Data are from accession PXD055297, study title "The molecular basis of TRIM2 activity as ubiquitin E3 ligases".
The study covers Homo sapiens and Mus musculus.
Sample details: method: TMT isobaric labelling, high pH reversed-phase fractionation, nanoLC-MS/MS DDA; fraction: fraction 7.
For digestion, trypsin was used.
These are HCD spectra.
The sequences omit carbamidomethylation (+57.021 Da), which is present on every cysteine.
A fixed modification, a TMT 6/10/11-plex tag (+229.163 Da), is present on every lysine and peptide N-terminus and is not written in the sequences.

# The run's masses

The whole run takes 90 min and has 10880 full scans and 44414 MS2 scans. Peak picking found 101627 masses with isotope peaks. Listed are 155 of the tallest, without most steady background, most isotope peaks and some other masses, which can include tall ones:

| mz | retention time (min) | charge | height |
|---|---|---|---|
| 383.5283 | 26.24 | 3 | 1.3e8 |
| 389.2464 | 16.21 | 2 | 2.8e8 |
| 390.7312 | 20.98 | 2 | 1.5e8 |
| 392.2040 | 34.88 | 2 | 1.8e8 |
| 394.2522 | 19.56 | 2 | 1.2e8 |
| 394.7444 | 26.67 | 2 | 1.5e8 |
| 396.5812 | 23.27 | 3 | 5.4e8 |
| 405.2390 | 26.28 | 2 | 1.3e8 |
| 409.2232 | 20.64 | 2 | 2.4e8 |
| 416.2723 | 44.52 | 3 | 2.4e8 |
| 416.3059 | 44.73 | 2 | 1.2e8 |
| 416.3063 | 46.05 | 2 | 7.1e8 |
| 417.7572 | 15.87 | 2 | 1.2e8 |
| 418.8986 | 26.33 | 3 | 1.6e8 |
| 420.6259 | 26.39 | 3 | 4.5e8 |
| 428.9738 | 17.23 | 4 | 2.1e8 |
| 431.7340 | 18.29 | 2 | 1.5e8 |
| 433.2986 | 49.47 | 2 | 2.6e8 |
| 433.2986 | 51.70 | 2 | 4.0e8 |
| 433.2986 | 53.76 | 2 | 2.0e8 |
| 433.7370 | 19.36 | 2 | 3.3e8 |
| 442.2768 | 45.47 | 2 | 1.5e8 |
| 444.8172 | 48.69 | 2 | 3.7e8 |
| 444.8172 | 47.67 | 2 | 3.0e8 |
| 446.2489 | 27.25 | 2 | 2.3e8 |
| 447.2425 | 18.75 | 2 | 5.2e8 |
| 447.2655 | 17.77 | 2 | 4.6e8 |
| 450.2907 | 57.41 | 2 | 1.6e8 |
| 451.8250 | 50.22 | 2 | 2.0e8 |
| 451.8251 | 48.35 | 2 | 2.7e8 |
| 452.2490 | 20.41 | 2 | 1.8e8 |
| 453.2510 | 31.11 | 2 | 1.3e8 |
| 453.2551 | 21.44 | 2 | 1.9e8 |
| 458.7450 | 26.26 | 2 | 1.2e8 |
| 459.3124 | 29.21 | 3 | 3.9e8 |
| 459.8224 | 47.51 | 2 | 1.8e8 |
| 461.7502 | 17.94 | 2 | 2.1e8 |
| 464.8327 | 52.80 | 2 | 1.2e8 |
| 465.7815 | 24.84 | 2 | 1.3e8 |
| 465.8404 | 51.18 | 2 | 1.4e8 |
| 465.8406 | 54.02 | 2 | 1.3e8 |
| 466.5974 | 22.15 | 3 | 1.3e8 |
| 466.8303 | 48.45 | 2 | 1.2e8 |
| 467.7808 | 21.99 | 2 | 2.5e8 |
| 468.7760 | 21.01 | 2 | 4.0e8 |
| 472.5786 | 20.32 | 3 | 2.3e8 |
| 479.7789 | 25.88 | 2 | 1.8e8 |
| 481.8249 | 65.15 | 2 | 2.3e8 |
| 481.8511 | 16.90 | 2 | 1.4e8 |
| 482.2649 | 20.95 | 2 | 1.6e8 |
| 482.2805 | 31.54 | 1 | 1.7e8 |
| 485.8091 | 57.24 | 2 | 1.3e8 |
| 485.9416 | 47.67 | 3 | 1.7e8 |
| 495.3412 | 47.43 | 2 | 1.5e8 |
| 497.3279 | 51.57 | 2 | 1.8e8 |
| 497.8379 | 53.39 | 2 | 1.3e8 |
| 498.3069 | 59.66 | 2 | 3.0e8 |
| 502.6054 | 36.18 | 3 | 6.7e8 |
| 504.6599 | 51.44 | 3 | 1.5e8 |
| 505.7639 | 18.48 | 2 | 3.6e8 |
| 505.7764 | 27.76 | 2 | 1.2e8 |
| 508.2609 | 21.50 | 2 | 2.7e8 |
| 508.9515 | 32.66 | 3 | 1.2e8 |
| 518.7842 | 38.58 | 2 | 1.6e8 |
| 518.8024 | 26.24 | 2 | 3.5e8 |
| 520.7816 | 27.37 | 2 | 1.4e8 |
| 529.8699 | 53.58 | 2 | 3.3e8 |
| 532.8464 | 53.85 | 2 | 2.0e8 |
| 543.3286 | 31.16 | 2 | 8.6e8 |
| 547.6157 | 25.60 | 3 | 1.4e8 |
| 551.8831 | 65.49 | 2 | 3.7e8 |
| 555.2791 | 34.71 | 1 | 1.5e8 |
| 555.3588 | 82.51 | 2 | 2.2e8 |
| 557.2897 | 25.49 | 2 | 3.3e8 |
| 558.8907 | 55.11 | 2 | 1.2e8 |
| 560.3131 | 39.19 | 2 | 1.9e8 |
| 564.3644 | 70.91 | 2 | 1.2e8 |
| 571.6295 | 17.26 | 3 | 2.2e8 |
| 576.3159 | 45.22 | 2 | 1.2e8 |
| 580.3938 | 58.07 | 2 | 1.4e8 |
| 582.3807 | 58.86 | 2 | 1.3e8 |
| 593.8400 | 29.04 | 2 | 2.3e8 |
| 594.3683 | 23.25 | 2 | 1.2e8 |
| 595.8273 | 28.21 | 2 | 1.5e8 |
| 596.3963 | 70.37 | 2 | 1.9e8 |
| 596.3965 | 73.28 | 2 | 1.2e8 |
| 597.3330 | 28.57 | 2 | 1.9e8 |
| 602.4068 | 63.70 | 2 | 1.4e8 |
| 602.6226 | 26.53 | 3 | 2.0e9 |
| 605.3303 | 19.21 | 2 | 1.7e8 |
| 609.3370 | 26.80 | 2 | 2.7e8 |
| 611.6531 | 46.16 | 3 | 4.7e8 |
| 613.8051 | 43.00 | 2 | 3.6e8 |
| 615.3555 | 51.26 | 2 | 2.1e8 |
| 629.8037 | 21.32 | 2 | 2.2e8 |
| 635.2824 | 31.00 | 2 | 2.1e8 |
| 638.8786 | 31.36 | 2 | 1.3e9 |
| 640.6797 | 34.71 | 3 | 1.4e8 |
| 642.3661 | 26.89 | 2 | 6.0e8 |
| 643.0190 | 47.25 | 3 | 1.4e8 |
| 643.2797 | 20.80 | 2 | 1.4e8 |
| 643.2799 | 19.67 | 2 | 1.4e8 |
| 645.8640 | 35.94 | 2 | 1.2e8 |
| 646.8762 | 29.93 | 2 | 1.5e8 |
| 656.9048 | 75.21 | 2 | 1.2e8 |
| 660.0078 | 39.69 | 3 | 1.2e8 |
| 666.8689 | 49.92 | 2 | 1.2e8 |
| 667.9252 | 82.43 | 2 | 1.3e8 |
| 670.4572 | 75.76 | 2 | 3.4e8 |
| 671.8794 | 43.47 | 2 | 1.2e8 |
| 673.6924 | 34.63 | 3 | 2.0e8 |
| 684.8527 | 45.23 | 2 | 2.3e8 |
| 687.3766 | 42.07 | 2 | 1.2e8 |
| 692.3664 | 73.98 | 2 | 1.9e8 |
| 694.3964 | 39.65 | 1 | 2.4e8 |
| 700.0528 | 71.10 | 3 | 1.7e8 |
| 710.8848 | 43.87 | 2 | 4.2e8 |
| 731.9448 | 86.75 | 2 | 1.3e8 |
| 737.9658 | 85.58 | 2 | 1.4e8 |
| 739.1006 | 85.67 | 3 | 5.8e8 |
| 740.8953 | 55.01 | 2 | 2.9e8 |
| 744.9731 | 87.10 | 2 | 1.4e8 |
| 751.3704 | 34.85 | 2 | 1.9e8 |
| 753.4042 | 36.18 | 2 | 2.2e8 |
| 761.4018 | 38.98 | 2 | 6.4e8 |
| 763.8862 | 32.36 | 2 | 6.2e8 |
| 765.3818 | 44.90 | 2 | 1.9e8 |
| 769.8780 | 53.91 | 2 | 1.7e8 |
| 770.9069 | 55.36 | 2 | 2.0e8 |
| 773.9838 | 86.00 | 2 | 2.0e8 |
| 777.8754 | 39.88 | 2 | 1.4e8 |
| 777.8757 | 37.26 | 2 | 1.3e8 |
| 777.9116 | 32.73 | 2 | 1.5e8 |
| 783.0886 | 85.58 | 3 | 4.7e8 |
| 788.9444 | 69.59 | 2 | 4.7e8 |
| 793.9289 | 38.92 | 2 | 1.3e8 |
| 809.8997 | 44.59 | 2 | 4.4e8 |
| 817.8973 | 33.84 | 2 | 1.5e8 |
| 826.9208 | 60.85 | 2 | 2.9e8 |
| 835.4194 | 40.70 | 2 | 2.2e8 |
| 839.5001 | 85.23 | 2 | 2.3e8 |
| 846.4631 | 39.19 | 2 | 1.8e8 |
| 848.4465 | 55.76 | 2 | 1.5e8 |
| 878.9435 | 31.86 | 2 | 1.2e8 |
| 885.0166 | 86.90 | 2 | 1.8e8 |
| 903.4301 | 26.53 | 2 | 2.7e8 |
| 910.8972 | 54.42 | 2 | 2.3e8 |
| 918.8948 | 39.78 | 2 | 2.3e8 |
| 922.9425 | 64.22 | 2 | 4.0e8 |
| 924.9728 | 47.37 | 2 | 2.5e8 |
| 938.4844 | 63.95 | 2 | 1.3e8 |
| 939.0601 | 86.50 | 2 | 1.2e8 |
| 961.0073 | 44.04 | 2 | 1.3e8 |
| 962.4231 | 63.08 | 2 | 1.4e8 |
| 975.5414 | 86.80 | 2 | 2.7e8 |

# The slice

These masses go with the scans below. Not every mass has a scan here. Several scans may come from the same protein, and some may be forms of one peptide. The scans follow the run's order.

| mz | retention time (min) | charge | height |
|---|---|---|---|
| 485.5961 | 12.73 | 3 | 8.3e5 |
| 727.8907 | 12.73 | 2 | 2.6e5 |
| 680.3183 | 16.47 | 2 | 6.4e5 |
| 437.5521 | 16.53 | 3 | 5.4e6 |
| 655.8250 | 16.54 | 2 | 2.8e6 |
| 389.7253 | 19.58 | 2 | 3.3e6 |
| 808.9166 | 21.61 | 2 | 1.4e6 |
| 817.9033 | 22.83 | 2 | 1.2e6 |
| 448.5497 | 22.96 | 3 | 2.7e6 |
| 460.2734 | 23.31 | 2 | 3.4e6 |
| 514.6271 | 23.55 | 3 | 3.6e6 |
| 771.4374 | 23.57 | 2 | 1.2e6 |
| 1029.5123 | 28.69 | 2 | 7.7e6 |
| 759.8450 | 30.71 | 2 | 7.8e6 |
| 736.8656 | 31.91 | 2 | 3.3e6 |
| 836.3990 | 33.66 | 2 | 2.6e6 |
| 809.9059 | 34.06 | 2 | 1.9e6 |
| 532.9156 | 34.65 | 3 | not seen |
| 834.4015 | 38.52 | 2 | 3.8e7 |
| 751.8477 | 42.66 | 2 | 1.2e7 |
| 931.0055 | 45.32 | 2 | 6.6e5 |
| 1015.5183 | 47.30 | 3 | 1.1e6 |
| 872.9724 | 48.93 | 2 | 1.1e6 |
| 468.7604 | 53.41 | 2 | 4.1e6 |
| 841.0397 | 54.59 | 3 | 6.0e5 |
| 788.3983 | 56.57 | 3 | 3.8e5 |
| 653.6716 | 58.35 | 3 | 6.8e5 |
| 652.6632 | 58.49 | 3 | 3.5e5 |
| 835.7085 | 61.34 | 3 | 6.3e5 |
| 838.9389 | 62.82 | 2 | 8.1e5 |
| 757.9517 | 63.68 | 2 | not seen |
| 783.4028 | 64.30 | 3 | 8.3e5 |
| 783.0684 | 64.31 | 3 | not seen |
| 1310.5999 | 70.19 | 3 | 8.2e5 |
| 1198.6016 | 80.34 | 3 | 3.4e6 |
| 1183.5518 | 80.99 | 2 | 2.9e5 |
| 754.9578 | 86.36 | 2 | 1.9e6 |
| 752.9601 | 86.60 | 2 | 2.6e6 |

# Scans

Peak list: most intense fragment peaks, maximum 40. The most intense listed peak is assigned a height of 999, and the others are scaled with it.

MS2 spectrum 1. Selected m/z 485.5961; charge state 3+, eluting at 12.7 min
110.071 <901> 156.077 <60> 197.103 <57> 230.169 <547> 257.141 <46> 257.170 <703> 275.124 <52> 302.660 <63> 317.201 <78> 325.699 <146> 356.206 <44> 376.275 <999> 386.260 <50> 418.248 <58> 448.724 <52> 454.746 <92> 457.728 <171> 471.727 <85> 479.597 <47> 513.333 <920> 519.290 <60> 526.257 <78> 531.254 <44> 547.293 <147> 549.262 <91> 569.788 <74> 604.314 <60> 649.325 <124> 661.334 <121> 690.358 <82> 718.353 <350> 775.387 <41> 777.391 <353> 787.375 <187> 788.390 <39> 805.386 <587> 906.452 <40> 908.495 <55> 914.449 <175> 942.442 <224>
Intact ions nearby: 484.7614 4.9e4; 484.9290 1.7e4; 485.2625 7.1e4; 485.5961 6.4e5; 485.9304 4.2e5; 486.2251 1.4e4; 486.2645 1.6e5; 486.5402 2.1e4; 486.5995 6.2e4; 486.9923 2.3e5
Rank 1: STEGGGSHHK
Assignment confidence: almost certain
Protein: Heterogeneous nuclear ribonucleoprotein L-like (Hnrnpll, Q921F4)
Annotation:
y1	376.275
y2	513.333
Imm-H	110.071
y2²⁺	257.170
b7	805.386
tag ion	230.169
a7	777.391
b6	718.353
b8	942.442
b7-H2O	787.375
a8	914.449
b3	547.293
y3²⁺	325.699
b5	661.334
y7²⁺	454.746
b8²⁺	471.727
a6	690.358
b1	317.201
y9²⁺	569.788
b4	604.314
b2	418.248
y7	908.495
int(HH)	275.124
parent-H2O³⁺	479.597
b9-H2O²⁺	531.254

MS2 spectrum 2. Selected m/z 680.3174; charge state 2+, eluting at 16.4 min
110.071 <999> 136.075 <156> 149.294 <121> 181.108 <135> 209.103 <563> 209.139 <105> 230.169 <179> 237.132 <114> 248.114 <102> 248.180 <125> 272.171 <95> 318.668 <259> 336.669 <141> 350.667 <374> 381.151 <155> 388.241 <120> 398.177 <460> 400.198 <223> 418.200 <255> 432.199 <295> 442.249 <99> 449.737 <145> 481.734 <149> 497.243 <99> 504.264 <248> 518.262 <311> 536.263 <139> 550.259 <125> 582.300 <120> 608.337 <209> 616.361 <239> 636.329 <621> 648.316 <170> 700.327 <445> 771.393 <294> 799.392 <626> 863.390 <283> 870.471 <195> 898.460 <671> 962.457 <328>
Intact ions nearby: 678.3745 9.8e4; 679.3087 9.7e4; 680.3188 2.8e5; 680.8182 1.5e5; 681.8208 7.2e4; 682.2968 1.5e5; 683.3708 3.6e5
Rank 1: M[Oxidation]EGHYVHAGN
Assignment confidence: about even
Protein: Large ribosomal subunit protein bL27m (Mrpl27, Q99N92), if the peptide is right
Annotation:
Imm-H	110.071
b6-CH4SO	898.460
b5-CH4SO	799.392
b4-CH4SO	636.329
y4	398.177
b4	700.327
b6	962.457
b5²⁺	432.199
b5	863.390
int(HYV)	400.198
tag ion	230.169
parent-CH4SO²⁺	648.316
Imm-Y	136.075
y4-NH3	381.151
b6²⁺	481.734
b7²⁺	550.259
y5	497.243
b2-CH4SO	442.249

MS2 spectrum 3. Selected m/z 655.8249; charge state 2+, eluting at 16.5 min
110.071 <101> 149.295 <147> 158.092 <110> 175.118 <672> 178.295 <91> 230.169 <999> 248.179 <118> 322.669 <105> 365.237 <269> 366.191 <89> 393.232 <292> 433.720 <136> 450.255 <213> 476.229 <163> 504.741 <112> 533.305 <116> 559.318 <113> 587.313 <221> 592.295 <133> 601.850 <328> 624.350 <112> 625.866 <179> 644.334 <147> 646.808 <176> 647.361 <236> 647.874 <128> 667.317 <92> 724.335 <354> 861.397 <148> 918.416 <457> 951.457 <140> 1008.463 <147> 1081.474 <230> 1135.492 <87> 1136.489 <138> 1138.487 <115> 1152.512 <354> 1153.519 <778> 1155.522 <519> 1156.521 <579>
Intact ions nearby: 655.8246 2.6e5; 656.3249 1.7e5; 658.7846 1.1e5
Rank 1: YGHGSYGGQR
Assignment confidence: almost certain
Protein: DBIRD complex subunit ZNF326 (Znf326, O88291)
Annotation:
tag ion	230.169
y1	175.118
y9	918.416
y7	724.335
b1	393.232
a1	365.237
b3	587.313
b2	450.255
b7²⁺	476.229
y8	861.397
b4	644.334
b8	1008.463
b7	951.457
a3	559.318
b8²⁺	504.741
y1-NH3	158.092
Imm-H	110.071
y6	667.317
b5²⁺	366.191

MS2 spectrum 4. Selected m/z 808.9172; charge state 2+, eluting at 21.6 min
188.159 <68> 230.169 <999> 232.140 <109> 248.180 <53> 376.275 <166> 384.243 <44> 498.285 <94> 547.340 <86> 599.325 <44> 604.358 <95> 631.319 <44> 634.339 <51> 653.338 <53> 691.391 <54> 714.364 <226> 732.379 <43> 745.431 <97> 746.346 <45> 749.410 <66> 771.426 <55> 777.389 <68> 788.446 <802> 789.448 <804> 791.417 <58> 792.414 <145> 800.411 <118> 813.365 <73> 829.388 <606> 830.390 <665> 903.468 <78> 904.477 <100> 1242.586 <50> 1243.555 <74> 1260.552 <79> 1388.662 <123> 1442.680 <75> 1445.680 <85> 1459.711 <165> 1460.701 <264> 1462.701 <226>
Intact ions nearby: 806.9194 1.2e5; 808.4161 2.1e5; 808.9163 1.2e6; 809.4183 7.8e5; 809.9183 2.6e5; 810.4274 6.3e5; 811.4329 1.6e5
Rank 1: PGNTDDPSGGNK
Assignment confidence: almost certain
Protein: Heterogeneous nuclear ribonucleoprotein L-like (Hnrnpll, Q921F4)
Annotation:
tag ion	230.169
y6 13C	789.448
y6	788.446
b6	829.388
b5	714.364
y1	376.275
parent-NH3²⁺	800.411
y4	604.358
b3	498.285
y3	547.340
y7	903.468
y6-NH3	771.426
y5	691.391
b4	599.325
b2	384.243

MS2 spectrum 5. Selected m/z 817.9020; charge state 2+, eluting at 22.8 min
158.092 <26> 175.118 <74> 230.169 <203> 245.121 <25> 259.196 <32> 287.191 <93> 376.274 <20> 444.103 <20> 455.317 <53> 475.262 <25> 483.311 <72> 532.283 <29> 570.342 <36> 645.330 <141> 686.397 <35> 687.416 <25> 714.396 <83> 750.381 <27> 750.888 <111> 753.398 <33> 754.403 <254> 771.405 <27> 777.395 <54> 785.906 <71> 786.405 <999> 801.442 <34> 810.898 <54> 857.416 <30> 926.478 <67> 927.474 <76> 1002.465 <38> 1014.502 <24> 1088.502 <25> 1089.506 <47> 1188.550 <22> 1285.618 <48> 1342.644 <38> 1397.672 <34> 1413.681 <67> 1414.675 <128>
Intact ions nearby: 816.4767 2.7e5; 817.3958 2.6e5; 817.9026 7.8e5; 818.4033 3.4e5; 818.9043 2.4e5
Rank 1: GPVSGSPDSM[Oxidation]NVSR
Assignment confidence: almost certain
Protein: Inhibitor of nuclear factor kappa-B kinase subunit beta (Ikbkb, O88351)
Annotation:
tag ion	230.169
y6-CH4SO	645.330
b1	287.191
b6	714.396
b8 13C	927.474
y1	175.118
b3	483.311
parent-CH4SO²⁺	785.906
b8	926.478
a3	455.317
b4	570.342
a6	686.397
a1	259.196
y1-NH3	158.092
y4	475.262
y2-NH3	245.121

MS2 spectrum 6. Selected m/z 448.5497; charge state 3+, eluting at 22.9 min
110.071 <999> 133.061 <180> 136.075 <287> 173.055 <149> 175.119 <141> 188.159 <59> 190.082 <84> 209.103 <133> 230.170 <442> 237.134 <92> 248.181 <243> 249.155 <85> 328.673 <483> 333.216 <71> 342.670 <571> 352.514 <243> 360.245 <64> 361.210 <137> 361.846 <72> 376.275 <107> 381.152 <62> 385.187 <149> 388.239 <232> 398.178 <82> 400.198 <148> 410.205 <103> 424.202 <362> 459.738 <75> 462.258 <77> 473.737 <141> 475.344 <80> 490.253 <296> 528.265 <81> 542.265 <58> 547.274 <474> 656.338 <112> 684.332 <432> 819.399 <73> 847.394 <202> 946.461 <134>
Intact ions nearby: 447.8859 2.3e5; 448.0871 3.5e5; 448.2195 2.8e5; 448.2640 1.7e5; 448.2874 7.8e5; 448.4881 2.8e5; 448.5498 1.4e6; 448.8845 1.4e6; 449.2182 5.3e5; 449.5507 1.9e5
Rank 1: MEGHYVHAGN
Assignment confidence: almost certain
Protein: Large ribosomal subunit protein bL27m (Mrpl27, Q99N92)
Annotation:
Imm-H	110.071
b4²⁺	342.670
b3	547.274
tag ion	230.170
b4	684.332
b5²⁺	424.202
b2	490.253
Imm-Y	136.075
b5	847.394
y1	133.061
y2-NH3	173.055
int(HYV)	400.198
b6²⁺	473.737
b1	361.210
b6	946.461
int(HA)	209.103
a4	656.338
int(VH)	237.134
y2	190.082
y4	398.178
a2	462.258
a5	819.399
a1	333.216
y4-NH3	381.152
b7²⁺	542.265

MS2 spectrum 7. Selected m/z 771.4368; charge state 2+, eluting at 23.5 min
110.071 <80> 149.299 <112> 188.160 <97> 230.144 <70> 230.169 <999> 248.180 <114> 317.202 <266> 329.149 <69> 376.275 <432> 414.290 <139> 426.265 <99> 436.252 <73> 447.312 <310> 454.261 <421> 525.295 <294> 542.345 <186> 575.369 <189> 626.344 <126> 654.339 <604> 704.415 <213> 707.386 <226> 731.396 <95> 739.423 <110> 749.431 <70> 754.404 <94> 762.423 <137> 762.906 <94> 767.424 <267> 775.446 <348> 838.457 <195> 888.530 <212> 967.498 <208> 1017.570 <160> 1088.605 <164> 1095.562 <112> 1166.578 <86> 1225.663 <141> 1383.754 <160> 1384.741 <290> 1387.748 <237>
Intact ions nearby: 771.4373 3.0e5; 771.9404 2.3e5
Rank 1: SHAEIAEQAK
Assignment confidence: almost certain
Protein: Helicase SRCAP (SRCAP, Q6ZRS2, Homo sapiens)
Annotation:
tag ion	230.169
b4	654.339
y1	376.275
b2	454.261
y5	775.446
y2	447.312
b3	525.295
b5	767.424
b1	317.202
y4	704.415
y6	888.530
b7	967.498
b6	838.457
y3	575.369
y8	1088.605
y7	1017.570
y9	1225.663
parent-H2O²⁺	762.423
a4	626.344
b8	1095.562
a5	739.423
a2	426.265
b9	1166.578
Imm-H	110.071
b2-H2O	436.252

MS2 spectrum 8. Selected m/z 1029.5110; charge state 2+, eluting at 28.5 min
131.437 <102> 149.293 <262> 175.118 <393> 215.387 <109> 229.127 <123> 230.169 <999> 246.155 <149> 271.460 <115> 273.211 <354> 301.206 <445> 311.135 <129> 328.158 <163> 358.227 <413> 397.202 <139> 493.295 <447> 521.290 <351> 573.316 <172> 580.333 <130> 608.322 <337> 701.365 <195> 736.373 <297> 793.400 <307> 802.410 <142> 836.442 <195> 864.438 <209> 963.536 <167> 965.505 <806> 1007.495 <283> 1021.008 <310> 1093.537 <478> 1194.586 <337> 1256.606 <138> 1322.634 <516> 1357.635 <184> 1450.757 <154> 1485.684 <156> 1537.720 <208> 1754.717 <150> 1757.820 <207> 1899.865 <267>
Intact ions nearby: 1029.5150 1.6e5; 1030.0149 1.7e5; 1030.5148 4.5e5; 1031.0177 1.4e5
Rank 1: AGYSQGATQYTQAQQAR
Assignment confidence: almost certain
Protein: Zinc finger RNA-binding protein (Zfr, O88532)
Annotation:
tag ion	230.169
y12	1322.634
b9	1093.537
a3	493.295
b1	301.206
b2	358.227
y1	175.118
a1	273.211
b3	521.290
y10	1194.586
b4	608.322
parent-NH3²⁺	1021.008
b6	793.400
b5	736.373
b7	864.438
y14	1537.720
y16	1757.820
a7	836.442
y6	701.365
b11	1357.635
y5	573.316
int(QAQ)	328.158
y2	246.155
y7	802.410
b10	1256.606
y2-NH3	229.127

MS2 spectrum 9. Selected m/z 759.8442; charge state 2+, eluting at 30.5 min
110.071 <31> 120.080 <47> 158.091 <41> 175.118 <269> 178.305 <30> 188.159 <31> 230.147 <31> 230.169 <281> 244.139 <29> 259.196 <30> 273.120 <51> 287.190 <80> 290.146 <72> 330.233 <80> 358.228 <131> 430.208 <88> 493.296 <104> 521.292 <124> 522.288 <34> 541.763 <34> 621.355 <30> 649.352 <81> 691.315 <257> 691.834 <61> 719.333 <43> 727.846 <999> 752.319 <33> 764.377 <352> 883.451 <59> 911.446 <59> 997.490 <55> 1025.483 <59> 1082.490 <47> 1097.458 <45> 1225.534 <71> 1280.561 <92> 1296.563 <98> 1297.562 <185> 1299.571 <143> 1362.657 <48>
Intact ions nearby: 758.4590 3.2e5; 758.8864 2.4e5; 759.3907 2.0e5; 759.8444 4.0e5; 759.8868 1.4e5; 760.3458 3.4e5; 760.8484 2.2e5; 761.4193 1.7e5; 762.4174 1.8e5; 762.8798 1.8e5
Rank 1: GAYQDFNGM[Oxidation]DR
Assignment confidence: almost certain
Protein: DBIRD complex subunit ZNF326 (Znf326, O88291)
Annotation:
parent-CH4SO²⁺	727.846
b5	764.377
tag ion	230.169
y1	175.118
y6-CH4SO	691.315
b2	358.228
b3	521.292
a3	493.296
b4	649.352
a2	330.233
b1	287.190
y2	290.146
b7	1025.483
a6	883.451
b6	911.446
a7	997.490
y2-NH3	273.120
Imm-F	120.080
y9-CH4SO	1097.458
y1-NH3	158.091
a4	621.355
a1	259.196

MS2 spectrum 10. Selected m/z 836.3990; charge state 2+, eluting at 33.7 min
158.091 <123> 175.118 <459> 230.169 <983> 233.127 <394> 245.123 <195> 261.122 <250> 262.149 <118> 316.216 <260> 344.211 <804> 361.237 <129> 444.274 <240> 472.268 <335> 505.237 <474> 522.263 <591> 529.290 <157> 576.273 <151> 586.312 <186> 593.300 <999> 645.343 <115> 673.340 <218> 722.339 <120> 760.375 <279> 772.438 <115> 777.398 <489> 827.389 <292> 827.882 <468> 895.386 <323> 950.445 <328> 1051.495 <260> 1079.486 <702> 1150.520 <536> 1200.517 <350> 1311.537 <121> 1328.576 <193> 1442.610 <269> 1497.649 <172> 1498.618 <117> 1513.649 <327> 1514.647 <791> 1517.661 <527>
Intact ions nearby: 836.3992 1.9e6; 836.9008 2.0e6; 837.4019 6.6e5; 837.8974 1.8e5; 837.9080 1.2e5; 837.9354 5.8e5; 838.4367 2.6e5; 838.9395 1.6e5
Rank 1: NQGGSSW[Trp->Kynurenin]EAPYSR
Assignment confidence: highly likely
Protein: DBIRD complex subunit ZNF326 (Znf326, O88291)
Annotation:
y5	593.300
tag ion	230.169
b1	344.211
b8	1079.486
y4	522.263
b9	1150.520
y4-NH3	505.237
parent-NH3²⁺	827.882
y1	175.118
int(PY-CO)	233.127
y11	1200.517
b2	472.268
b7	950.445
y7-NH3	895.386
parent-H2O²⁺	827.389
b6	760.375
a1	316.216
a8	1051.495
int(PY)	261.122
a2	444.274
b5	673.340
y2-NH3	245.123
y12	1328.576
b4	586.312
b3	529.290
y5-NH3	576.273
y1-NH3	158.091
y12-NH3	1311.537
y6	722.339
y2	262.149
a5	645.343

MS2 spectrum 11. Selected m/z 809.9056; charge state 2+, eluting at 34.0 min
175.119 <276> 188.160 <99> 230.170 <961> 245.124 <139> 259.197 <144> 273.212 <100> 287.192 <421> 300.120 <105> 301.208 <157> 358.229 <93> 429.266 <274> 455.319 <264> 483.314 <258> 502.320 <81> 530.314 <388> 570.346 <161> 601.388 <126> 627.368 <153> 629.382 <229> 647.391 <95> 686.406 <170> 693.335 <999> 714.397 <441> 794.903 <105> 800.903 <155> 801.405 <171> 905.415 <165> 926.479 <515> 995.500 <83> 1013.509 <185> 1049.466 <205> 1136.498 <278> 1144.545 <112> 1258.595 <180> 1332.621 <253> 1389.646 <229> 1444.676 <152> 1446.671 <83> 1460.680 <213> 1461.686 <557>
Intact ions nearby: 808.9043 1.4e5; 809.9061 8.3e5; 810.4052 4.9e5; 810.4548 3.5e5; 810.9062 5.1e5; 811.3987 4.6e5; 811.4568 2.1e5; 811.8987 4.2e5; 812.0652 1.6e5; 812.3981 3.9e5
Against scan 5, the neutral mass is about 15.99 Da lighter. The peaks in common include scan 5's b1, b3, b4, b6, b8 and y1.
Rank 1: GPVSGSPDSMNVSR
Assignment confidence: almost certain
Protein: Inhibitor of nuclear factor kappa-B kinase subunit beta (Ikbkb, O88351)
Annotation:
y6	693.335
tag ion	230.170
b8	926.479
b6	714.397
b1	287.192
y11	1136.498
y1	175.119
a3	455.319
b3	483.314
y13	1332.621
y10	1049.466
b9	1013.509
b11	1258.595
parent-H2O²⁺ 13C	801.405
a6	686.406
y8	905.415
b4	570.346
parent-H2O²⁺	800.903
b5	627.368
a1	259.197
y2-NH3	245.124
b10	1144.545
int(SPD)	300.120
b9-H2O	995.500

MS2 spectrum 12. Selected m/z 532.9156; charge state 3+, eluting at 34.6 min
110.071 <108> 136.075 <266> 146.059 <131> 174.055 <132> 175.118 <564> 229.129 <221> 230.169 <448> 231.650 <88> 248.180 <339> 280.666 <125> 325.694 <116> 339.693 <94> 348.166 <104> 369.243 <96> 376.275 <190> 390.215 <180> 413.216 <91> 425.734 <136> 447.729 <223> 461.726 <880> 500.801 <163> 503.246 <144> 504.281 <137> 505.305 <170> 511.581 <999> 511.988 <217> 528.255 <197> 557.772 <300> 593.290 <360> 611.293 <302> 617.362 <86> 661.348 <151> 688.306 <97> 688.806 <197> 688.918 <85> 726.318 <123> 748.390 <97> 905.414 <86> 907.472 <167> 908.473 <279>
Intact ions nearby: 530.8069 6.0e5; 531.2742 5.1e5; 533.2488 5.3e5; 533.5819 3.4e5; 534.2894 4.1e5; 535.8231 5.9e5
Rank 1: RYEEDM[Oxidation]YW[Trp->Kynurenin]R
Assignment confidence: highly likely
Protein: Zinc finger RNA-binding protein (Zfr, O88532)
Annotation:
parent-CH4SO³⁺	511.581
b5²⁺	461.726
y1	175.118
tag ion	230.169
y4-CH4SO	611.293
Imm-Y	136.075
y3	528.255
b3-NH3	661.348
y5-CH4SO	726.318
y2-NH3	348.166
b3²⁺	339.693
b5-NH3	905.414

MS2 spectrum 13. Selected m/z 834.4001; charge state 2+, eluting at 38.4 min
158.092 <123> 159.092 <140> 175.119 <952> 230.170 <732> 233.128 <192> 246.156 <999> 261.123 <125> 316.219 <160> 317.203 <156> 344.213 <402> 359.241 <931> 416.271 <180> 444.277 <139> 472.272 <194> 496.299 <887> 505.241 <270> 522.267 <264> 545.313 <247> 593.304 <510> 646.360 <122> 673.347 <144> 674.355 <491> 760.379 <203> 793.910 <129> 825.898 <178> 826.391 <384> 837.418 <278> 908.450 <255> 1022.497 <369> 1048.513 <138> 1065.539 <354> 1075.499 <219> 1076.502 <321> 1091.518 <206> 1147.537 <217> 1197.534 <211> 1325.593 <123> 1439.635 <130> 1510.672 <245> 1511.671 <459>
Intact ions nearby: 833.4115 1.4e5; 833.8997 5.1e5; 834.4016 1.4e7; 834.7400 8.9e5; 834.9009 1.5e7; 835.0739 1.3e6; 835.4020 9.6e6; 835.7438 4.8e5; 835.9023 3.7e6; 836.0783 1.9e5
Against scan 10, this peptide measures about 4.00 Da lighter. The peaks in common include scan 10's b1, b2, b5, b6, y1, y4 and y5. Shifted by that mass: scan 10's b8 to 1075.499.
Rank 1: NQGGSSWEAPYSR
Assignment confidence: almost certain
Protein: DBIRD complex subunit ZNF326 (Znf326, O88291)
Annotation:
y1	175.119
tag ion	230.170
y5	593.304
b1	344.213
y4-NH3	505.241
y4	522.267
b8	1075.499
b6	760.379
b2	472.272
a1	316.219
b5	673.347
Imm-W	159.092
a2	444.277
y1-NH3	158.092

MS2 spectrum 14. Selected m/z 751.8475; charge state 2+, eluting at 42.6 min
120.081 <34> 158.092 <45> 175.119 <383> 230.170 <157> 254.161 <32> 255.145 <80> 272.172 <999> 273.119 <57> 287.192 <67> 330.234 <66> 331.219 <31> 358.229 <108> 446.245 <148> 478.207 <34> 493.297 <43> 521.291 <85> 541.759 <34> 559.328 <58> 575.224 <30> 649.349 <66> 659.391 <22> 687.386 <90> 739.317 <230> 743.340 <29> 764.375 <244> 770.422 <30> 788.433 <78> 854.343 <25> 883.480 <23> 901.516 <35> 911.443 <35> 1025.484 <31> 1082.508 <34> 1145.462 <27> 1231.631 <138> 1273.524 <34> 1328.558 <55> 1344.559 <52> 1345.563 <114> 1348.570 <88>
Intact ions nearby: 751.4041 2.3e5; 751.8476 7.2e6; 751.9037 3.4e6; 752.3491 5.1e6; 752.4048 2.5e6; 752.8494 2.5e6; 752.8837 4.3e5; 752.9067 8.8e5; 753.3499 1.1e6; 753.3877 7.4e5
Compared with scan 9, this peptide measures about 15.99 Da lighter. Recurring here: that scan's b1, b2, b3, b4, b5, b6, b7 and y1.
Rank 1: GAYQDFNGMDR
Assignment confidence: almost certain
Protein: DBIRD complex subunit ZNF326 (Znf326, O88291)
Annotation:
y1	175.119
b5	764.375
y6	739.317
tag ion	230.170
b2	358.229
b3	521.291
b1	287.192
b4	649.349
a2	330.234
y2-NH3	273.119
y1-NH3	158.092
a3	493.297
b6	911.443
Imm-F	120.081
y4	478.207
b8	1082.508
b7	1025.484
y5-NH3	575.224
parent-NH3²⁺	743.340
y9	1145.462
y7	854.343

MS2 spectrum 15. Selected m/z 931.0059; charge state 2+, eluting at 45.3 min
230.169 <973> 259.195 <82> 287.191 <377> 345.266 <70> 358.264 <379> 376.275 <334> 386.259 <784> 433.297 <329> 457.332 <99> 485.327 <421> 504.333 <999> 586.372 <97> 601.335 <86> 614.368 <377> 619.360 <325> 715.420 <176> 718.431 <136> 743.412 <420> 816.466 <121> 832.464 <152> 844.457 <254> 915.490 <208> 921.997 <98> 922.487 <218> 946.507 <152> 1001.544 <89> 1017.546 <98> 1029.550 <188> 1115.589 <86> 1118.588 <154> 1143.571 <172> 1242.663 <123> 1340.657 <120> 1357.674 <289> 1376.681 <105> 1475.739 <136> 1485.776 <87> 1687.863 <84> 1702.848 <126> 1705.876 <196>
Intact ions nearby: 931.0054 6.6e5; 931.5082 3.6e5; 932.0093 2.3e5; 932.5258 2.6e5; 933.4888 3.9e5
Rank 1: GVVEETANNVDAGK
Assignment confidence: almost certain
Protein: Bridge-like lipid transfer protein family member 1 (Bltp1, A2AAE1)
Annotation:
y3	504.333
tag ion	230.169
b2	386.259
b3	485.327
b5	743.412
a2	358.264
b1	287.191
b4	614.368
y1	376.275
y2	433.297
y4	619.360
b11	1357.674
b6	844.457
parent-NH3²⁺	922.487
b7	915.490
b8	1029.550
a5	715.420
b9	1143.571
y9	1118.588
y6	832.464
y7	946.507
y12	1475.739
y5	718.431
b10	1242.663
a6	816.466
b11-NH3	1340.657
y11	1376.681
a3	457.332
parent-H2O²⁺	921.997
y8	1017.546
a4	586.372
a8	1001.544
a9	1115.589
a1	259.195

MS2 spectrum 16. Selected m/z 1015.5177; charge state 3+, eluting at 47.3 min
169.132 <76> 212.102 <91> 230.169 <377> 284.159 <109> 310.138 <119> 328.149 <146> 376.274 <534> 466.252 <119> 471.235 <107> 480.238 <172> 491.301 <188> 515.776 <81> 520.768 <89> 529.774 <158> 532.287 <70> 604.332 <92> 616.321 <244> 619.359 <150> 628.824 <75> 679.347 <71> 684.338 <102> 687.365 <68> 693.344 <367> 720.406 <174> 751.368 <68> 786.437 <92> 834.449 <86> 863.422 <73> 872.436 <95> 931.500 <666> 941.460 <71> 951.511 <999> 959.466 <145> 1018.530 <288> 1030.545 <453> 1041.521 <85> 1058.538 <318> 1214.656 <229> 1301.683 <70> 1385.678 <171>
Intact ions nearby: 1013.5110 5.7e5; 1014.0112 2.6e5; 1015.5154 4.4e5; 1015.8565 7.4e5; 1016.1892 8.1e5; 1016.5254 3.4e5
Rank 1: RDDGQASVPTEISGTSPVSPNTQDK
Assignment confidence: almost certain
Protein: Bridge-like lipid transfer protein family member 1 (Bltp1, A2AAE1)
Annotation:
y6	931.500
y1	376.274
a8	1030.545
tag ion	230.169
b11²⁺	693.344
b8	1058.538
y7	1018.530
b3	616.321
y9	1214.656
y2	491.301
y4	720.406
b7²⁺	480.238
b11	1385.678
b8²⁺	529.774
y3	619.359
int(PTE)	328.149
b7	959.466
int(PTE-H2O)	310.138
y6²⁺	466.252
int(SVP)	284.159
b7-H2O²⁺	471.235
b11-H2O²⁺	684.338
b6	872.436
int(PN)	212.102
b8-H2O²⁺	520.768
y5	834.449
b8-NH3	1041.521
b10²⁺	628.824
b15-H2O²⁺	863.422
b7-H2O	941.460
y10	1301.683

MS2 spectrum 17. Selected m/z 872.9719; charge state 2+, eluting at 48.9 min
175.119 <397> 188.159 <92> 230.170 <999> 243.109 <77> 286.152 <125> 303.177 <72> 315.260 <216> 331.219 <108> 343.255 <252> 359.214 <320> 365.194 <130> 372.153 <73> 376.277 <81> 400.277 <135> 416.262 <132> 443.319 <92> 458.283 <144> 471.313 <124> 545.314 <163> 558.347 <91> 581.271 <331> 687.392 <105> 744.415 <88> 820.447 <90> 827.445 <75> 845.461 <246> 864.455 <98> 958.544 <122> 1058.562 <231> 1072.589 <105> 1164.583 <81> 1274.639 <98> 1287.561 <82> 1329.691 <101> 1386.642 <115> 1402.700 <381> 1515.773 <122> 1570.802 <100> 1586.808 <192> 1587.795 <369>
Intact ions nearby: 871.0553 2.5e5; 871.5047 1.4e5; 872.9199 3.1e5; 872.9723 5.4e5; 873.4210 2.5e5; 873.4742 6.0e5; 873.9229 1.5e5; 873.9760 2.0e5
Rank 1: LGASEGTINQEIQR
Assignment confidence: almost certain
Protein: Bridge-like lipid transfer protein family member 1 (Bltp1, A2AAE1)
Annotation:
tag ion	230.170
y1	175.119
y13	1402.700
b1	343.255
b7	845.461
y9	1058.562
a1	315.260
b2	400.277
y3	416.262
y2-NH3	286.152
b3	471.313
b8	958.544
b5	687.392
b9	1072.589
b11	1329.691
parent-NH3²⁺	864.455
y11	1274.639
a3	443.319
b4	558.347
b6	744.415
int(NQ)	243.109
b7-H2O	827.445
int(NQE)	372.153
y2	303.177

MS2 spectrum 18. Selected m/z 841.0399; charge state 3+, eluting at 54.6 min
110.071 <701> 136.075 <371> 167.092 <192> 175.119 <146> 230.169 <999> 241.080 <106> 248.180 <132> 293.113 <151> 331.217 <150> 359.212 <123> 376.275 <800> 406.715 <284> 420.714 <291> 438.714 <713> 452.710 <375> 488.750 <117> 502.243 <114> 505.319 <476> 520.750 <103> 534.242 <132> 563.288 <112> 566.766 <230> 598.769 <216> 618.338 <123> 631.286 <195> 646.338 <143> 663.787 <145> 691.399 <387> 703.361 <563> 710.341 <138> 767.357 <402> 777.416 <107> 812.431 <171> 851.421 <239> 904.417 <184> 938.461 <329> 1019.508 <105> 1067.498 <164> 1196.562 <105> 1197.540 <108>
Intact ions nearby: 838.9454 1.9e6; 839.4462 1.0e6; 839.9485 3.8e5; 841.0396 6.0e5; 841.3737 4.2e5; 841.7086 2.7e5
Rank 1: EM[Oxidation]GFGHYEEEESCWEK
Assignment confidence: almost certain
Protein: Peptidyl-prolyl cis-trans isomerase-like 4 (Ppil4, Q9CXG3)
Annotation:
tag ion	230.169
y1	376.275
Imm-H	110.071
b5-CH4SO	703.361
y2	505.319
b5	767.357
y3	691.399
b6²⁺	452.710
Imm-Y	136.075
y5	938.461
y4	851.421
b8²⁺	598.769
b6	904.417
b7	1067.498
int(YE)	293.113
a1	331.217
b4-CH4SO	646.338
b4	710.341
b7²⁺	534.242
b1	359.212
y7	1196.562

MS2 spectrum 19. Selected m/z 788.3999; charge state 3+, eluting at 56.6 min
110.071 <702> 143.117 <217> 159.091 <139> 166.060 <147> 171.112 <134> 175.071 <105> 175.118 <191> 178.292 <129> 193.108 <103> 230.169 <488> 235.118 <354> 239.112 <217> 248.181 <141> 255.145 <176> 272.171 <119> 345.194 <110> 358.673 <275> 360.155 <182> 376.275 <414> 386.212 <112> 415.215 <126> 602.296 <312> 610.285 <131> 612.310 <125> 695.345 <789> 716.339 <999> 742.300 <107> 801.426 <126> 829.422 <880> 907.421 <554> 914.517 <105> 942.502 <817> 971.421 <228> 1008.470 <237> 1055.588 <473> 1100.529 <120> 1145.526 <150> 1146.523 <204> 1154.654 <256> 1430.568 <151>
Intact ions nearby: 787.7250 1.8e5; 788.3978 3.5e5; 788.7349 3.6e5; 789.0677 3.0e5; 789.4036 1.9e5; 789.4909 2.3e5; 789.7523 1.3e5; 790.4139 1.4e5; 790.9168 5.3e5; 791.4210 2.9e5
Rank 1: DEQNLLLVHTPDM[Oxidation]PENPR
Assignment confidence: almost certain
Protein: GTPase Era, mitochondrial (Eral1, Q9CZU4)
Annotation:
b4	716.339
b5	829.422
b6	942.502
y6-CH4SO	695.345
Imm-H	110.071
y8-CH4SO	907.421
tag ion	230.169
b7	1055.588
b3	602.296
b8	1154.654
y9-CH4SO	1008.470
y8	971.421
int(HT)	239.112
y10-CH4SO 13C	1146.523
y1	175.118
y2-NH3	255.145
y10-CH4SO	1145.526
a5	801.426
y5	612.310
y2	272.171
y3	386.212
b1	345.194
a6	914.517

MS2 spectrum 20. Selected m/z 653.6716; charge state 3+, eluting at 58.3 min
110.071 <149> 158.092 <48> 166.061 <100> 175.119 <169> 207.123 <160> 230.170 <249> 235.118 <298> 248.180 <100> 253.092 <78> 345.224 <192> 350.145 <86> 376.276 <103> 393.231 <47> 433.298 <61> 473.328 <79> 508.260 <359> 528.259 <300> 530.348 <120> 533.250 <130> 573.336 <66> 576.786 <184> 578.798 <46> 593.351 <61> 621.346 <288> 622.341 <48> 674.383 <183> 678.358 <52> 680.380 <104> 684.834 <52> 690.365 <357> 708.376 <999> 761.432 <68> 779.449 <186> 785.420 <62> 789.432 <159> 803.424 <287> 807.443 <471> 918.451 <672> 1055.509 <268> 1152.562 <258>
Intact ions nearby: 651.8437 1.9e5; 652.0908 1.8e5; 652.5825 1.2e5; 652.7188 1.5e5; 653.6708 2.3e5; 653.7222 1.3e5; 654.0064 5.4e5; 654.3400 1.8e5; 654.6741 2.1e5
Rank 1: YDLSVPHDETVEGLR
Assignment confidence: almost certain
Protein: Midnolin (Midn, Q3TPJ7)
Annotation:
b4	708.376
y8	918.451
b5	807.443
b2	508.260
b4-H2O	690.365
y9²⁺	528.259
int(PH)	235.118
b3	621.346
y7	803.424
y9	1055.509
y10	1152.562
tag ion	230.170
y3	345.224
a5	779.449
y10²⁺	576.786
y6	674.383
y1	175.119
int(PH-CO)	207.123
b5-H2O	789.432
Imm-H	110.071
a4	680.380
int(PHD)	350.145
int(HD)	253.092
y5	573.336
y7-H2O	785.420
a3	593.351
b10-H2O²⁺	684.834
y1-NH3	158.092
b1	393.231
b8²⁺	578.798

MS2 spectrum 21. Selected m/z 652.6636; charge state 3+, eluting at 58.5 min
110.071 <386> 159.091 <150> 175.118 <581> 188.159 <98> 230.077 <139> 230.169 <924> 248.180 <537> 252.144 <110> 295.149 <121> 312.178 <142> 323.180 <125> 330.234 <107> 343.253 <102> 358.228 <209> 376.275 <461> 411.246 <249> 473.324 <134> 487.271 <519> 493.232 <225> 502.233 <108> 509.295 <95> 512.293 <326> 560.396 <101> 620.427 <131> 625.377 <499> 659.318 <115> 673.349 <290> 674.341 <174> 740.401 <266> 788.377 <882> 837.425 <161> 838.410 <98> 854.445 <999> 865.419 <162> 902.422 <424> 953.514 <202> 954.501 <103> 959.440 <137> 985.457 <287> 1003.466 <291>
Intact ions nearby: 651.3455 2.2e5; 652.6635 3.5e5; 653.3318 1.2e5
Rank 1: QEWDNTVNDLTVHR
Assignment confidence: almost certain
Protein: Spindle and centriole-associated protein 1 (Spice1, Q8C804)
Annotation:
y7	854.445
tag ion	230.169
b4	788.377
y1	175.118
b2	487.271
y5	625.377
b5	902.422
Imm-H	110.071
y4	512.293
b6	1003.466
b3	673.349
b6-H2O	985.457
y6	740.401
y3	411.246
b1	358.228
y8	953.514
y7-NH3	837.425
Imm-W	159.091
y2	312.178
int(DN)	230.077
y2-NH3	295.149
a1	330.234

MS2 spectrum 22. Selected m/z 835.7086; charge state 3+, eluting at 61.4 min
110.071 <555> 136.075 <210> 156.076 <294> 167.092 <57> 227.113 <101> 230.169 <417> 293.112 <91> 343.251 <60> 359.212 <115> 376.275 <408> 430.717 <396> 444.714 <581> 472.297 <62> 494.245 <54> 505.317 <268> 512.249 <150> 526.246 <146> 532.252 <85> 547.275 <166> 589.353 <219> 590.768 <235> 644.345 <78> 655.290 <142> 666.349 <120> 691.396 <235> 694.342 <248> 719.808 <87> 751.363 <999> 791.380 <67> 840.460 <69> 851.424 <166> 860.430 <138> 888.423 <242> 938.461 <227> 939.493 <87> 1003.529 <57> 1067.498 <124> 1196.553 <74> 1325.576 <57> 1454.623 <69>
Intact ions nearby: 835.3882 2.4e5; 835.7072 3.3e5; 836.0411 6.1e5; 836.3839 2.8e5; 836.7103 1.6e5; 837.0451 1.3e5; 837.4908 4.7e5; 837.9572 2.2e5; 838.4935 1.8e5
Against scan 18, the neutral mass is about 15.99 Da lighter. Shared peaks include that scan's b1, y1, y2, y3, y4, y5 and y7. Shifted by that mass, divided by the ion's charge: that scan's b4 to 694.342, b5 to 751.363, b6 to 888.423, b6²⁺ to 444.714, b7²⁺ to 526.246.
Rank 1: EMGFGHYEEEESCWEK
Assignment confidence: almost certain
Protein: Peptidyl-prolyl cis-trans isomerase-like 4 (Ppil4, Q9CXG3)
Annotation:
b5	751.363
b6²⁺	444.714
Imm-H	110.071
tag ion	230.169
y1	376.275
y2	505.317
b4	694.342
b6	888.423
b8²⁺	590.768
y3	691.396
y5	938.461
Imm-Y	136.075
y4	851.424
b3	547.275
b7²⁺	526.246
b9²⁺	655.290
a6	860.430
y6	1067.498
a4	666.349
b1	359.212
int(YE)	293.112
b10²⁺	719.808
y7	1196.553
y9	1454.623
y8	1325.576

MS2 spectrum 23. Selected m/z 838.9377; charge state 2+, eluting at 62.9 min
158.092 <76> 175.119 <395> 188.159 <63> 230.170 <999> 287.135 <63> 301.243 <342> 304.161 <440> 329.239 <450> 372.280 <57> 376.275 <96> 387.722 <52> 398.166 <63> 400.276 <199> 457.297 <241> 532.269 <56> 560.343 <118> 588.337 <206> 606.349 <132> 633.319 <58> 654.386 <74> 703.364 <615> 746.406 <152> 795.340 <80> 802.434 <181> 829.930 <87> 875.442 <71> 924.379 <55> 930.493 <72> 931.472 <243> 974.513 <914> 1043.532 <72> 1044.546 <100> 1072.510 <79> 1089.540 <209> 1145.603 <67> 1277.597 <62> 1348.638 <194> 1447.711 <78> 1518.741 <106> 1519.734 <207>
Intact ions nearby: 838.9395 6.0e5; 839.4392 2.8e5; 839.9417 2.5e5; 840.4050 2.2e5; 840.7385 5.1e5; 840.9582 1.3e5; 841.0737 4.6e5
Rank 1: VAGMDVELTVEER
Assignment confidence: almost certain
Protein: 14-3-3 protein epsilon (Ywhae, P62259)
Annotation:
tag ion	230.170
y8	974.513
b5	703.364
b1	329.239
y2	304.161
y1	175.119
a1	301.243
b7	931.472
b3	457.297
y9	1089.540
b4	588.337
b2	400.276
y12	1348.638
b6	802.434
y6	746.406
a4	560.343
parent-H2O²⁺	829.930
y9-NH3	1072.510
y1-NH3	158.092
y7	875.442
b9	1145.603
y2-NH3	287.135
y11	1277.597
y5	633.319
a2	372.280
y4	532.269

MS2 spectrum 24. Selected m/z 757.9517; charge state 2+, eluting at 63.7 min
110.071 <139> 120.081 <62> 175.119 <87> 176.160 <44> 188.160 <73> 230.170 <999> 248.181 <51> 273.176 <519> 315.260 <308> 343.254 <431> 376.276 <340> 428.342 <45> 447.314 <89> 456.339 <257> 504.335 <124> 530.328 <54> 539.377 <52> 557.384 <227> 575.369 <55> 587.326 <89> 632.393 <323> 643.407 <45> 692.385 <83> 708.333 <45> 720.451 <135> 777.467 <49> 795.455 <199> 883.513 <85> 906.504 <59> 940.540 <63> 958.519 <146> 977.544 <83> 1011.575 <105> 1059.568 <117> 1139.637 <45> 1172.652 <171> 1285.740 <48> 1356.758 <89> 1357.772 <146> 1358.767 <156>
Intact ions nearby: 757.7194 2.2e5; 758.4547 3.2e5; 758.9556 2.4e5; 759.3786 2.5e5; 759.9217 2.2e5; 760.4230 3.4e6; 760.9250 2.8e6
Rank 1: ILTYYGAQK
Assignment confidence: almost certain
Protein: Helicase SRCAP (SRCAP, Q6ZRS2, Homo sapiens)
Annotation:
tag ion	230.170
b1	343.254
y1	376.276
y4	632.393
a1	315.260
b2	456.339
b3	557.384
y5	795.455
y8	1172.652
y6	958.519
b4	720.451
y2	504.335
y7	1059.568
b7	1011.575
b5	883.513
b6	940.540
y3	575.369
b3-H2O	539.377
a2	428.342
b8	1139.637

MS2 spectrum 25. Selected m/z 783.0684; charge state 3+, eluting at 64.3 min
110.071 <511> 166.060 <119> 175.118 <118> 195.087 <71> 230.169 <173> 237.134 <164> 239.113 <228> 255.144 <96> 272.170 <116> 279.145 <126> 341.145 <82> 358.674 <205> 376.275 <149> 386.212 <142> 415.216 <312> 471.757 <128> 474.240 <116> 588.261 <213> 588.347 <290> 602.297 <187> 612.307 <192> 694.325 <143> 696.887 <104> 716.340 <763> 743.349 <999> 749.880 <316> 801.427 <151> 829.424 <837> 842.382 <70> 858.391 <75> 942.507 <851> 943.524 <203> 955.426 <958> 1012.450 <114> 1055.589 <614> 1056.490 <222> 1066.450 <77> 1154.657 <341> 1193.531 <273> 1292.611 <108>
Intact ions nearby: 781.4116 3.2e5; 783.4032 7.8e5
Against scan 19, this peptide measures about 15.99 Da lighter. Shared peaks include scan 19's b5, b6, b7, b8, y1, y2, y3 and y5. Moved by the same mass: scan 19's y8 to 955.426.
Rank 1: DEQNLLLVHTPDMPENPR
Assignment confidence: almost certain
Protein: GTPase Era, mitochondrial (Eral1, Q9CZU4)
Annotation:
y6	743.349
y8	955.426
b6	942.507
b5	829.424
b4	716.340
b7	1055.589
Imm-H	110.071
b8	1154.657
y10	1193.531
int(HT)	239.113
y10-H2O²⁺	588.261
y5	612.307
b3	602.297
tag ion	230.169
int(VH)	237.134
a5	801.427
y3	386.212
y1	175.118
b2	474.240
y2	272.170
y11	1292.611
b10²⁺	696.887
y2-NH3	255.144
int(PEN)	341.145

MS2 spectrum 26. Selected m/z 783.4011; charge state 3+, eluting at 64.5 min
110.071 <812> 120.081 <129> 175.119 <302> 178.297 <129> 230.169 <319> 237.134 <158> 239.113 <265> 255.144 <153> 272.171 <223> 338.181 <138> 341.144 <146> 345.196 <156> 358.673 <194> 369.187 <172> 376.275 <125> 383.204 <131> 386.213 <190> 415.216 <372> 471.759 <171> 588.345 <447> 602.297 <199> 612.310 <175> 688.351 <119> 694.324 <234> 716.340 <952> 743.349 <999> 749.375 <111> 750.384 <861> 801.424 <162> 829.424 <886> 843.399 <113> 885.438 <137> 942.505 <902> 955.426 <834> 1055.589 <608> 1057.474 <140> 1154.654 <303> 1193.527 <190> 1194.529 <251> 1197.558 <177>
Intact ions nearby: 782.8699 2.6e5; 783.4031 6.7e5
Rank 1: DEQNLLLVHTPDMPENPR at M+1
Assignment confidence: almost certain
Protein: GTPase Era, mitochondrial (Eral1, Q9CZU4)
Annotation:
y6	743.349
b4	716.340
b6	942.505
b5	829.424
y8	955.426
Imm-H	110.071
b7	1055.589
tag ion	230.169
b8	1154.654
y1	175.119
int(HT)	239.113
y10 13C	1194.529
y2	272.171
b3	602.297
y10	1193.527
y3	386.213
y5	612.310
y3-NH3	369.187
a5	801.424
int(VH)	237.134
b1	345.196
y2-NH3	255.144
int(PEN)	341.144
int(VHT)	338.181

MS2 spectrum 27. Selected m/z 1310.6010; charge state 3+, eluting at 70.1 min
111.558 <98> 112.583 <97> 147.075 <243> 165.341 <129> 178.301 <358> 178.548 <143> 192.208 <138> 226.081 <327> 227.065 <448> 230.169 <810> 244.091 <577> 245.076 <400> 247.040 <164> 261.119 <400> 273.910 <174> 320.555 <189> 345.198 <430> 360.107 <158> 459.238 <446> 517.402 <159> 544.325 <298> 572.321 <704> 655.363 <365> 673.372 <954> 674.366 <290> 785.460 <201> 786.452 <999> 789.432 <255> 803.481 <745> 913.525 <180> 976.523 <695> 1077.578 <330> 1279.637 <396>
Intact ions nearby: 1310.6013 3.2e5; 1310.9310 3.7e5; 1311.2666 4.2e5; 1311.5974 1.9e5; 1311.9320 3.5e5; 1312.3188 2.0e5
Rank 1: DNLTLW[Trp->Kynurenin]TSDM[Oxidation]QGDGEEQNKEALQDVEDENQ
Assignment confidence: about even
Protein: 14-3-3 protein epsilon (Ywhae, P62259), if the peptide is right
Annotation:
b5	786.452
b4	673.372
tag ion	230.169
b3	572.321
b6	976.523
y2-NH3	244.091
int(ED-H2O)	227.065
b2	459.238
b1	345.198
int(ED)	245.076
y2	261.119
b9	1279.637
b4-H2O	655.363
b7	1077.578
a3	544.325
y1	147.075

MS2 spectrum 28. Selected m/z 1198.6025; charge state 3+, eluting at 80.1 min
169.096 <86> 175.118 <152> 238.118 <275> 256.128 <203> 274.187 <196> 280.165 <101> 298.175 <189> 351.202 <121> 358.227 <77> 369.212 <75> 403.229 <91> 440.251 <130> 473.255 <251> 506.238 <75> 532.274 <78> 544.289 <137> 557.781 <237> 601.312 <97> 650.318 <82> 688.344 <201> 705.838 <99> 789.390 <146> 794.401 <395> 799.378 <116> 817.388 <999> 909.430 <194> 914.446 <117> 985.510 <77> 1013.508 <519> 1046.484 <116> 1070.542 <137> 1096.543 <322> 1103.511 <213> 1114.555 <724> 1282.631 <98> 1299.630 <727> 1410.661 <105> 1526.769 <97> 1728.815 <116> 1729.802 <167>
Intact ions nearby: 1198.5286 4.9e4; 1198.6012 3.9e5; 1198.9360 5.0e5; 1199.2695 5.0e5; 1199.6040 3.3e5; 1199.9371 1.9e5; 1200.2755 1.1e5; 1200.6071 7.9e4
Rank 1: QDAGSEPVTPASLAALQSDVQPVGHDYVEEVR
Assignment confidence: almost certain
Protein: Zinc finger RNA-binding protein (Zfr, O88532)
Annotation:
b6	817.388
y11	1299.630
b9	1114.555
b8	1013.508
y6	794.401
b9-H2O	1096.543
int(PAS-H2O)	238.118
b2	473.255
y9	1103.511
int(PAS)	256.128
b5	688.344
y2	274.187
y7	909.430
int(PVT)	298.175
y1	175.118
a6	789.390
b3	544.289
int(PASLA)	440.251
b7	914.446
y15	1728.815
b6-H2O	799.378
y8	1046.484
y12-NH3	1410.661
int(PVT-H2O)	280.165
y12-NH3²⁺	705.838
y13	1526.769
b4	601.312
y3	403.229
int(PA)	169.096
y11²⁺	650.318
y4	532.274
b1	358.227
a8	985.510
int(VTPA)	369.212
int(PVGHD)	506.238

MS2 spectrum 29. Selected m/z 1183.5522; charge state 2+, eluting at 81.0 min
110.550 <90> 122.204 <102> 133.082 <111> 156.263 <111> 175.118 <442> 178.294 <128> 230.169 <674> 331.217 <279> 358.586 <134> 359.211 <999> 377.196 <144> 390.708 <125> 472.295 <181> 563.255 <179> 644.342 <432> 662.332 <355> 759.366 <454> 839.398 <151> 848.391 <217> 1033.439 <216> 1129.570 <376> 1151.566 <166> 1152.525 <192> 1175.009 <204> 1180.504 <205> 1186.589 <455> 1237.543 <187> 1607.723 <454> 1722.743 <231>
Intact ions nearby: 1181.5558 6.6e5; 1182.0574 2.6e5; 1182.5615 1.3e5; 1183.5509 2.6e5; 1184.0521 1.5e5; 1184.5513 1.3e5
Rank 1: ELGDDCNFGPALGEVGEAMR
Assignment confidence: almost certain
Protein: Endophilin-A1 (Sh3gl2, Q62420)
Annotation:
b1	359.211
tag ion	230.169
y12	1186.589
y15	1607.723
b5	759.366
y1	175.118
b4	644.342
y11	1129.570
y6	662.332
a1	331.217
y16	1722.743
y8	848.391
b7	1033.439
b8	1180.504
b9	1237.543
b2	472.295
y5	563.255
y3	377.196

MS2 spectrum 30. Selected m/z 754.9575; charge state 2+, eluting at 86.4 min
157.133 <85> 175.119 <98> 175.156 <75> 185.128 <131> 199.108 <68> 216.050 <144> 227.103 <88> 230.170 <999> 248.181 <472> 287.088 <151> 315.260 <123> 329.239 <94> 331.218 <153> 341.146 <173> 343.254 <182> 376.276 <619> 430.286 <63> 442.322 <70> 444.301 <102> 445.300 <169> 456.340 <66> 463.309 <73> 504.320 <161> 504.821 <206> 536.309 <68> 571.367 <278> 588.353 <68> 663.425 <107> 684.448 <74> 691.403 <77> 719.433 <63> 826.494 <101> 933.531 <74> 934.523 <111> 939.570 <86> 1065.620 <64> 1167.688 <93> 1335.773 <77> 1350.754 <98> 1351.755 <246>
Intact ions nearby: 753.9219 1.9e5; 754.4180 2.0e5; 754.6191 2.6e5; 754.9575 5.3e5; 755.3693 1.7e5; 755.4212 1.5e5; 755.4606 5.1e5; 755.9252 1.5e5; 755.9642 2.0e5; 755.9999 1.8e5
Rank 1: TLSGLLEW[Trp->Kynurenin]K
Assignment confidence: about even
Could also be: LLNAEYISK, less likely
Protein: Heterogeneous nuclear ribonucleoprotein L-like (Hnrnpll, Q921F4), if the peptide is right
Annotation (best match):
tag ion	230.170
y1	376.276
b1	331.218
b2	444.301
b4	588.353
y7	1065.620

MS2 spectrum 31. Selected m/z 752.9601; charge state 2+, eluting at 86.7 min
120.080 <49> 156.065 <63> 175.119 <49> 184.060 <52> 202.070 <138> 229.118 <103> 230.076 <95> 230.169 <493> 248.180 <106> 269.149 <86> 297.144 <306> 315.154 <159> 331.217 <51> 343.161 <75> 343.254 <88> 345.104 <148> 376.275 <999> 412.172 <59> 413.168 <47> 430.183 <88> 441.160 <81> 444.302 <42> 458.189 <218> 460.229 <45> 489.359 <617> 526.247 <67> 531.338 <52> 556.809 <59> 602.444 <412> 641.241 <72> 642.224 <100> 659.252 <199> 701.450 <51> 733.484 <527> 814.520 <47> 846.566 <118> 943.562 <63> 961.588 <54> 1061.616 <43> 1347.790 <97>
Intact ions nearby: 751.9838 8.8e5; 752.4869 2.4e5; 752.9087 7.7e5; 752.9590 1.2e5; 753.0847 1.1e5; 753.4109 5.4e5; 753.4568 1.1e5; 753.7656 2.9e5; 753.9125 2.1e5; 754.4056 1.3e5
Rank 1: TLSGLLEWK
Assignment confidence: almost certain
Protein: Heterogeneous nuclear ribonucleoprotein L-like (Hnrnpll, Q921F4)
Annotation:
y1	376.275
tag ion	230.169
b7	943.562
b3	531.338
b1	331.217
b6	814.520
y7	1061.616
b2	444.302

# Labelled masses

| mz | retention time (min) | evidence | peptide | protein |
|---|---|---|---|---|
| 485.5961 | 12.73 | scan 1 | STEGGGSHHK | Hnrnpll |
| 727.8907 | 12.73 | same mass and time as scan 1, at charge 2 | STEGGGSHHK | Hnrnpll |
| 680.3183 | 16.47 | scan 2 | M[Oxidation]EGHYVHAGN (only a guess) | Mrpl27, if the peptide is right |
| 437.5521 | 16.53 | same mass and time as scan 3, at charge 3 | YGHGSYGGQR | Znf326 |
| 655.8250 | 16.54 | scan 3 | YGHGSYGGQR | Znf326 |
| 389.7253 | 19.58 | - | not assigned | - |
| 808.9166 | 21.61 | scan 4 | PGNTDDPSGGNK | Hnrnpll |
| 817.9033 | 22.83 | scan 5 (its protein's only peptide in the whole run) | GPVSGSPDSM[Oxidation]NVSR | Ikbkb (rests on one peptide) |
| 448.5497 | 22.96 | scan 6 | MEGHYVHAGN | Mrpl27 |
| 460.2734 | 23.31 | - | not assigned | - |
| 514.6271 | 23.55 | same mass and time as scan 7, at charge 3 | SHAEIAEQAK | SRCAP |
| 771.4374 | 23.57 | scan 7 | SHAEIAEQAK | SRCAP |
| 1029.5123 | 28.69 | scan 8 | AGYSQGATQYTQAQQAR | Zfr |
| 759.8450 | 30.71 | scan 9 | GAYQDFNGM[Oxidation]DR | Znf326 |
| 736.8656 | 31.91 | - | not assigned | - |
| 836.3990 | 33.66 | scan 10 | NQGGSSW[Trp->Kynurenin]EAPYSR | Znf326 |
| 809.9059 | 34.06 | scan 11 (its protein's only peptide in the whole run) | GPVSGSPDSMNVSR | Ikbkb (rests on one peptide) |
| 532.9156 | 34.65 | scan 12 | RYEEDM[Oxidation]YW[Trp->Kynurenin]R | Zfr |
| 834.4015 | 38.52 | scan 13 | NQGGSSWEAPYSR | Znf326 |
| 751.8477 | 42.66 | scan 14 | GAYQDFNGMDR | Znf326 |
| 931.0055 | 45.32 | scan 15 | GVVEETANNVDAGK | Bltp1 |
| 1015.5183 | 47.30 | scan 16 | RDDGQASVPTEISGTSPVSPNTQDK | Bltp1 |
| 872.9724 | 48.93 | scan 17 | LGASEGTINQEIQR | Bltp1 |
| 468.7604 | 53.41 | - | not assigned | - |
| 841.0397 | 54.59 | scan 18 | EM[Oxidation]GFGHYEEEESCWEK | Ppil4 |
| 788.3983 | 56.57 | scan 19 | DEQNLLLVHTPDM[Oxidation]PENPR | Eral1 |
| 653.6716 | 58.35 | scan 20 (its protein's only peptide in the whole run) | YDLSVPHDETVEGLR | Midn (rests on one peptide) |
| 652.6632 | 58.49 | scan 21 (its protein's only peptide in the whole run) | QEWDNTVNDLTVHR | Spice1 (rests on one peptide) |
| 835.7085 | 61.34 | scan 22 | EMGFGHYEEEESCWEK | Ppil4 |
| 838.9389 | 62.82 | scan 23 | VAGMDVELTVEER | Ywhae |
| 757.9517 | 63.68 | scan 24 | ILTYYGAQK | SRCAP |
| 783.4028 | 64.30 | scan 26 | DEQNLLLVHTPDMPENPR at M+1 | Eral1 |
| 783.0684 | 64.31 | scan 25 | DEQNLLLVHTPDMPENPR | Eral1 |
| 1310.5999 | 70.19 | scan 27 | DNLTLW[Trp->Kynurenin]TSDM[Oxidation]QGDGEEQNKEALQDVEDENQ (only a guess) | Ywhae, if the peptide is right |
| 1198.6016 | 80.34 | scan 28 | QDAGSEPVTPASLAALQSDVQPVGHDYVEEVR | Zfr |
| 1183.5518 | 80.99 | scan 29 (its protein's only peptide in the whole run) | ELGDDCNFGPALGEVGEAMR | Sh3gl2 (rests on one peptide) |
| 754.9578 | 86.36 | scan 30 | TLSGLLEW[Trp->Kynurenin]K (only a guess) | Hnrnpll, if the peptide is right |
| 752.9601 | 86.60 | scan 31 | TLSGLLEWK | Hnrnpll |

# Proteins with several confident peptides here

- Scans 1, 4 and 31: 3 peptides of Heterogeneous nuclear ribonucleoprotein L-like (Hnrnpll, Q921F4). These scans cover residues 111-120, 205-216 and 545-553 of its 591 residues. Scan 30 may belong here too.
- Scans 3, 9, 10, 13 and 14: 3 peptides of DBIRD complex subunit ZNF326 (Znf326, O88291). These scans cover residues 14-24, 38-47 and 126-138 of its 580 residues.
- Scans 7 and 24: 2 peptides of Helicase SRCAP (SRCAP, Q6ZRS2, Homo sapiens). These scans cover residues 92-101 and 695-703 of its 3230 residues.
- Scans 8, 12 and 28: 3 peptides of Zinc finger RNA-binding protein (Zfr, O88532). These scans cover residues 192-208, 542-573 and 661-669 of its 1074 residues.
- Scans 15, 16 and 17: 3 peptides of Bridge-like lipid transfer protein family member 1 (Bltp1, A2AAE1). These scans cover residues 1272-1296, 1772-1785 and 3559-3572 of its 5005 residues.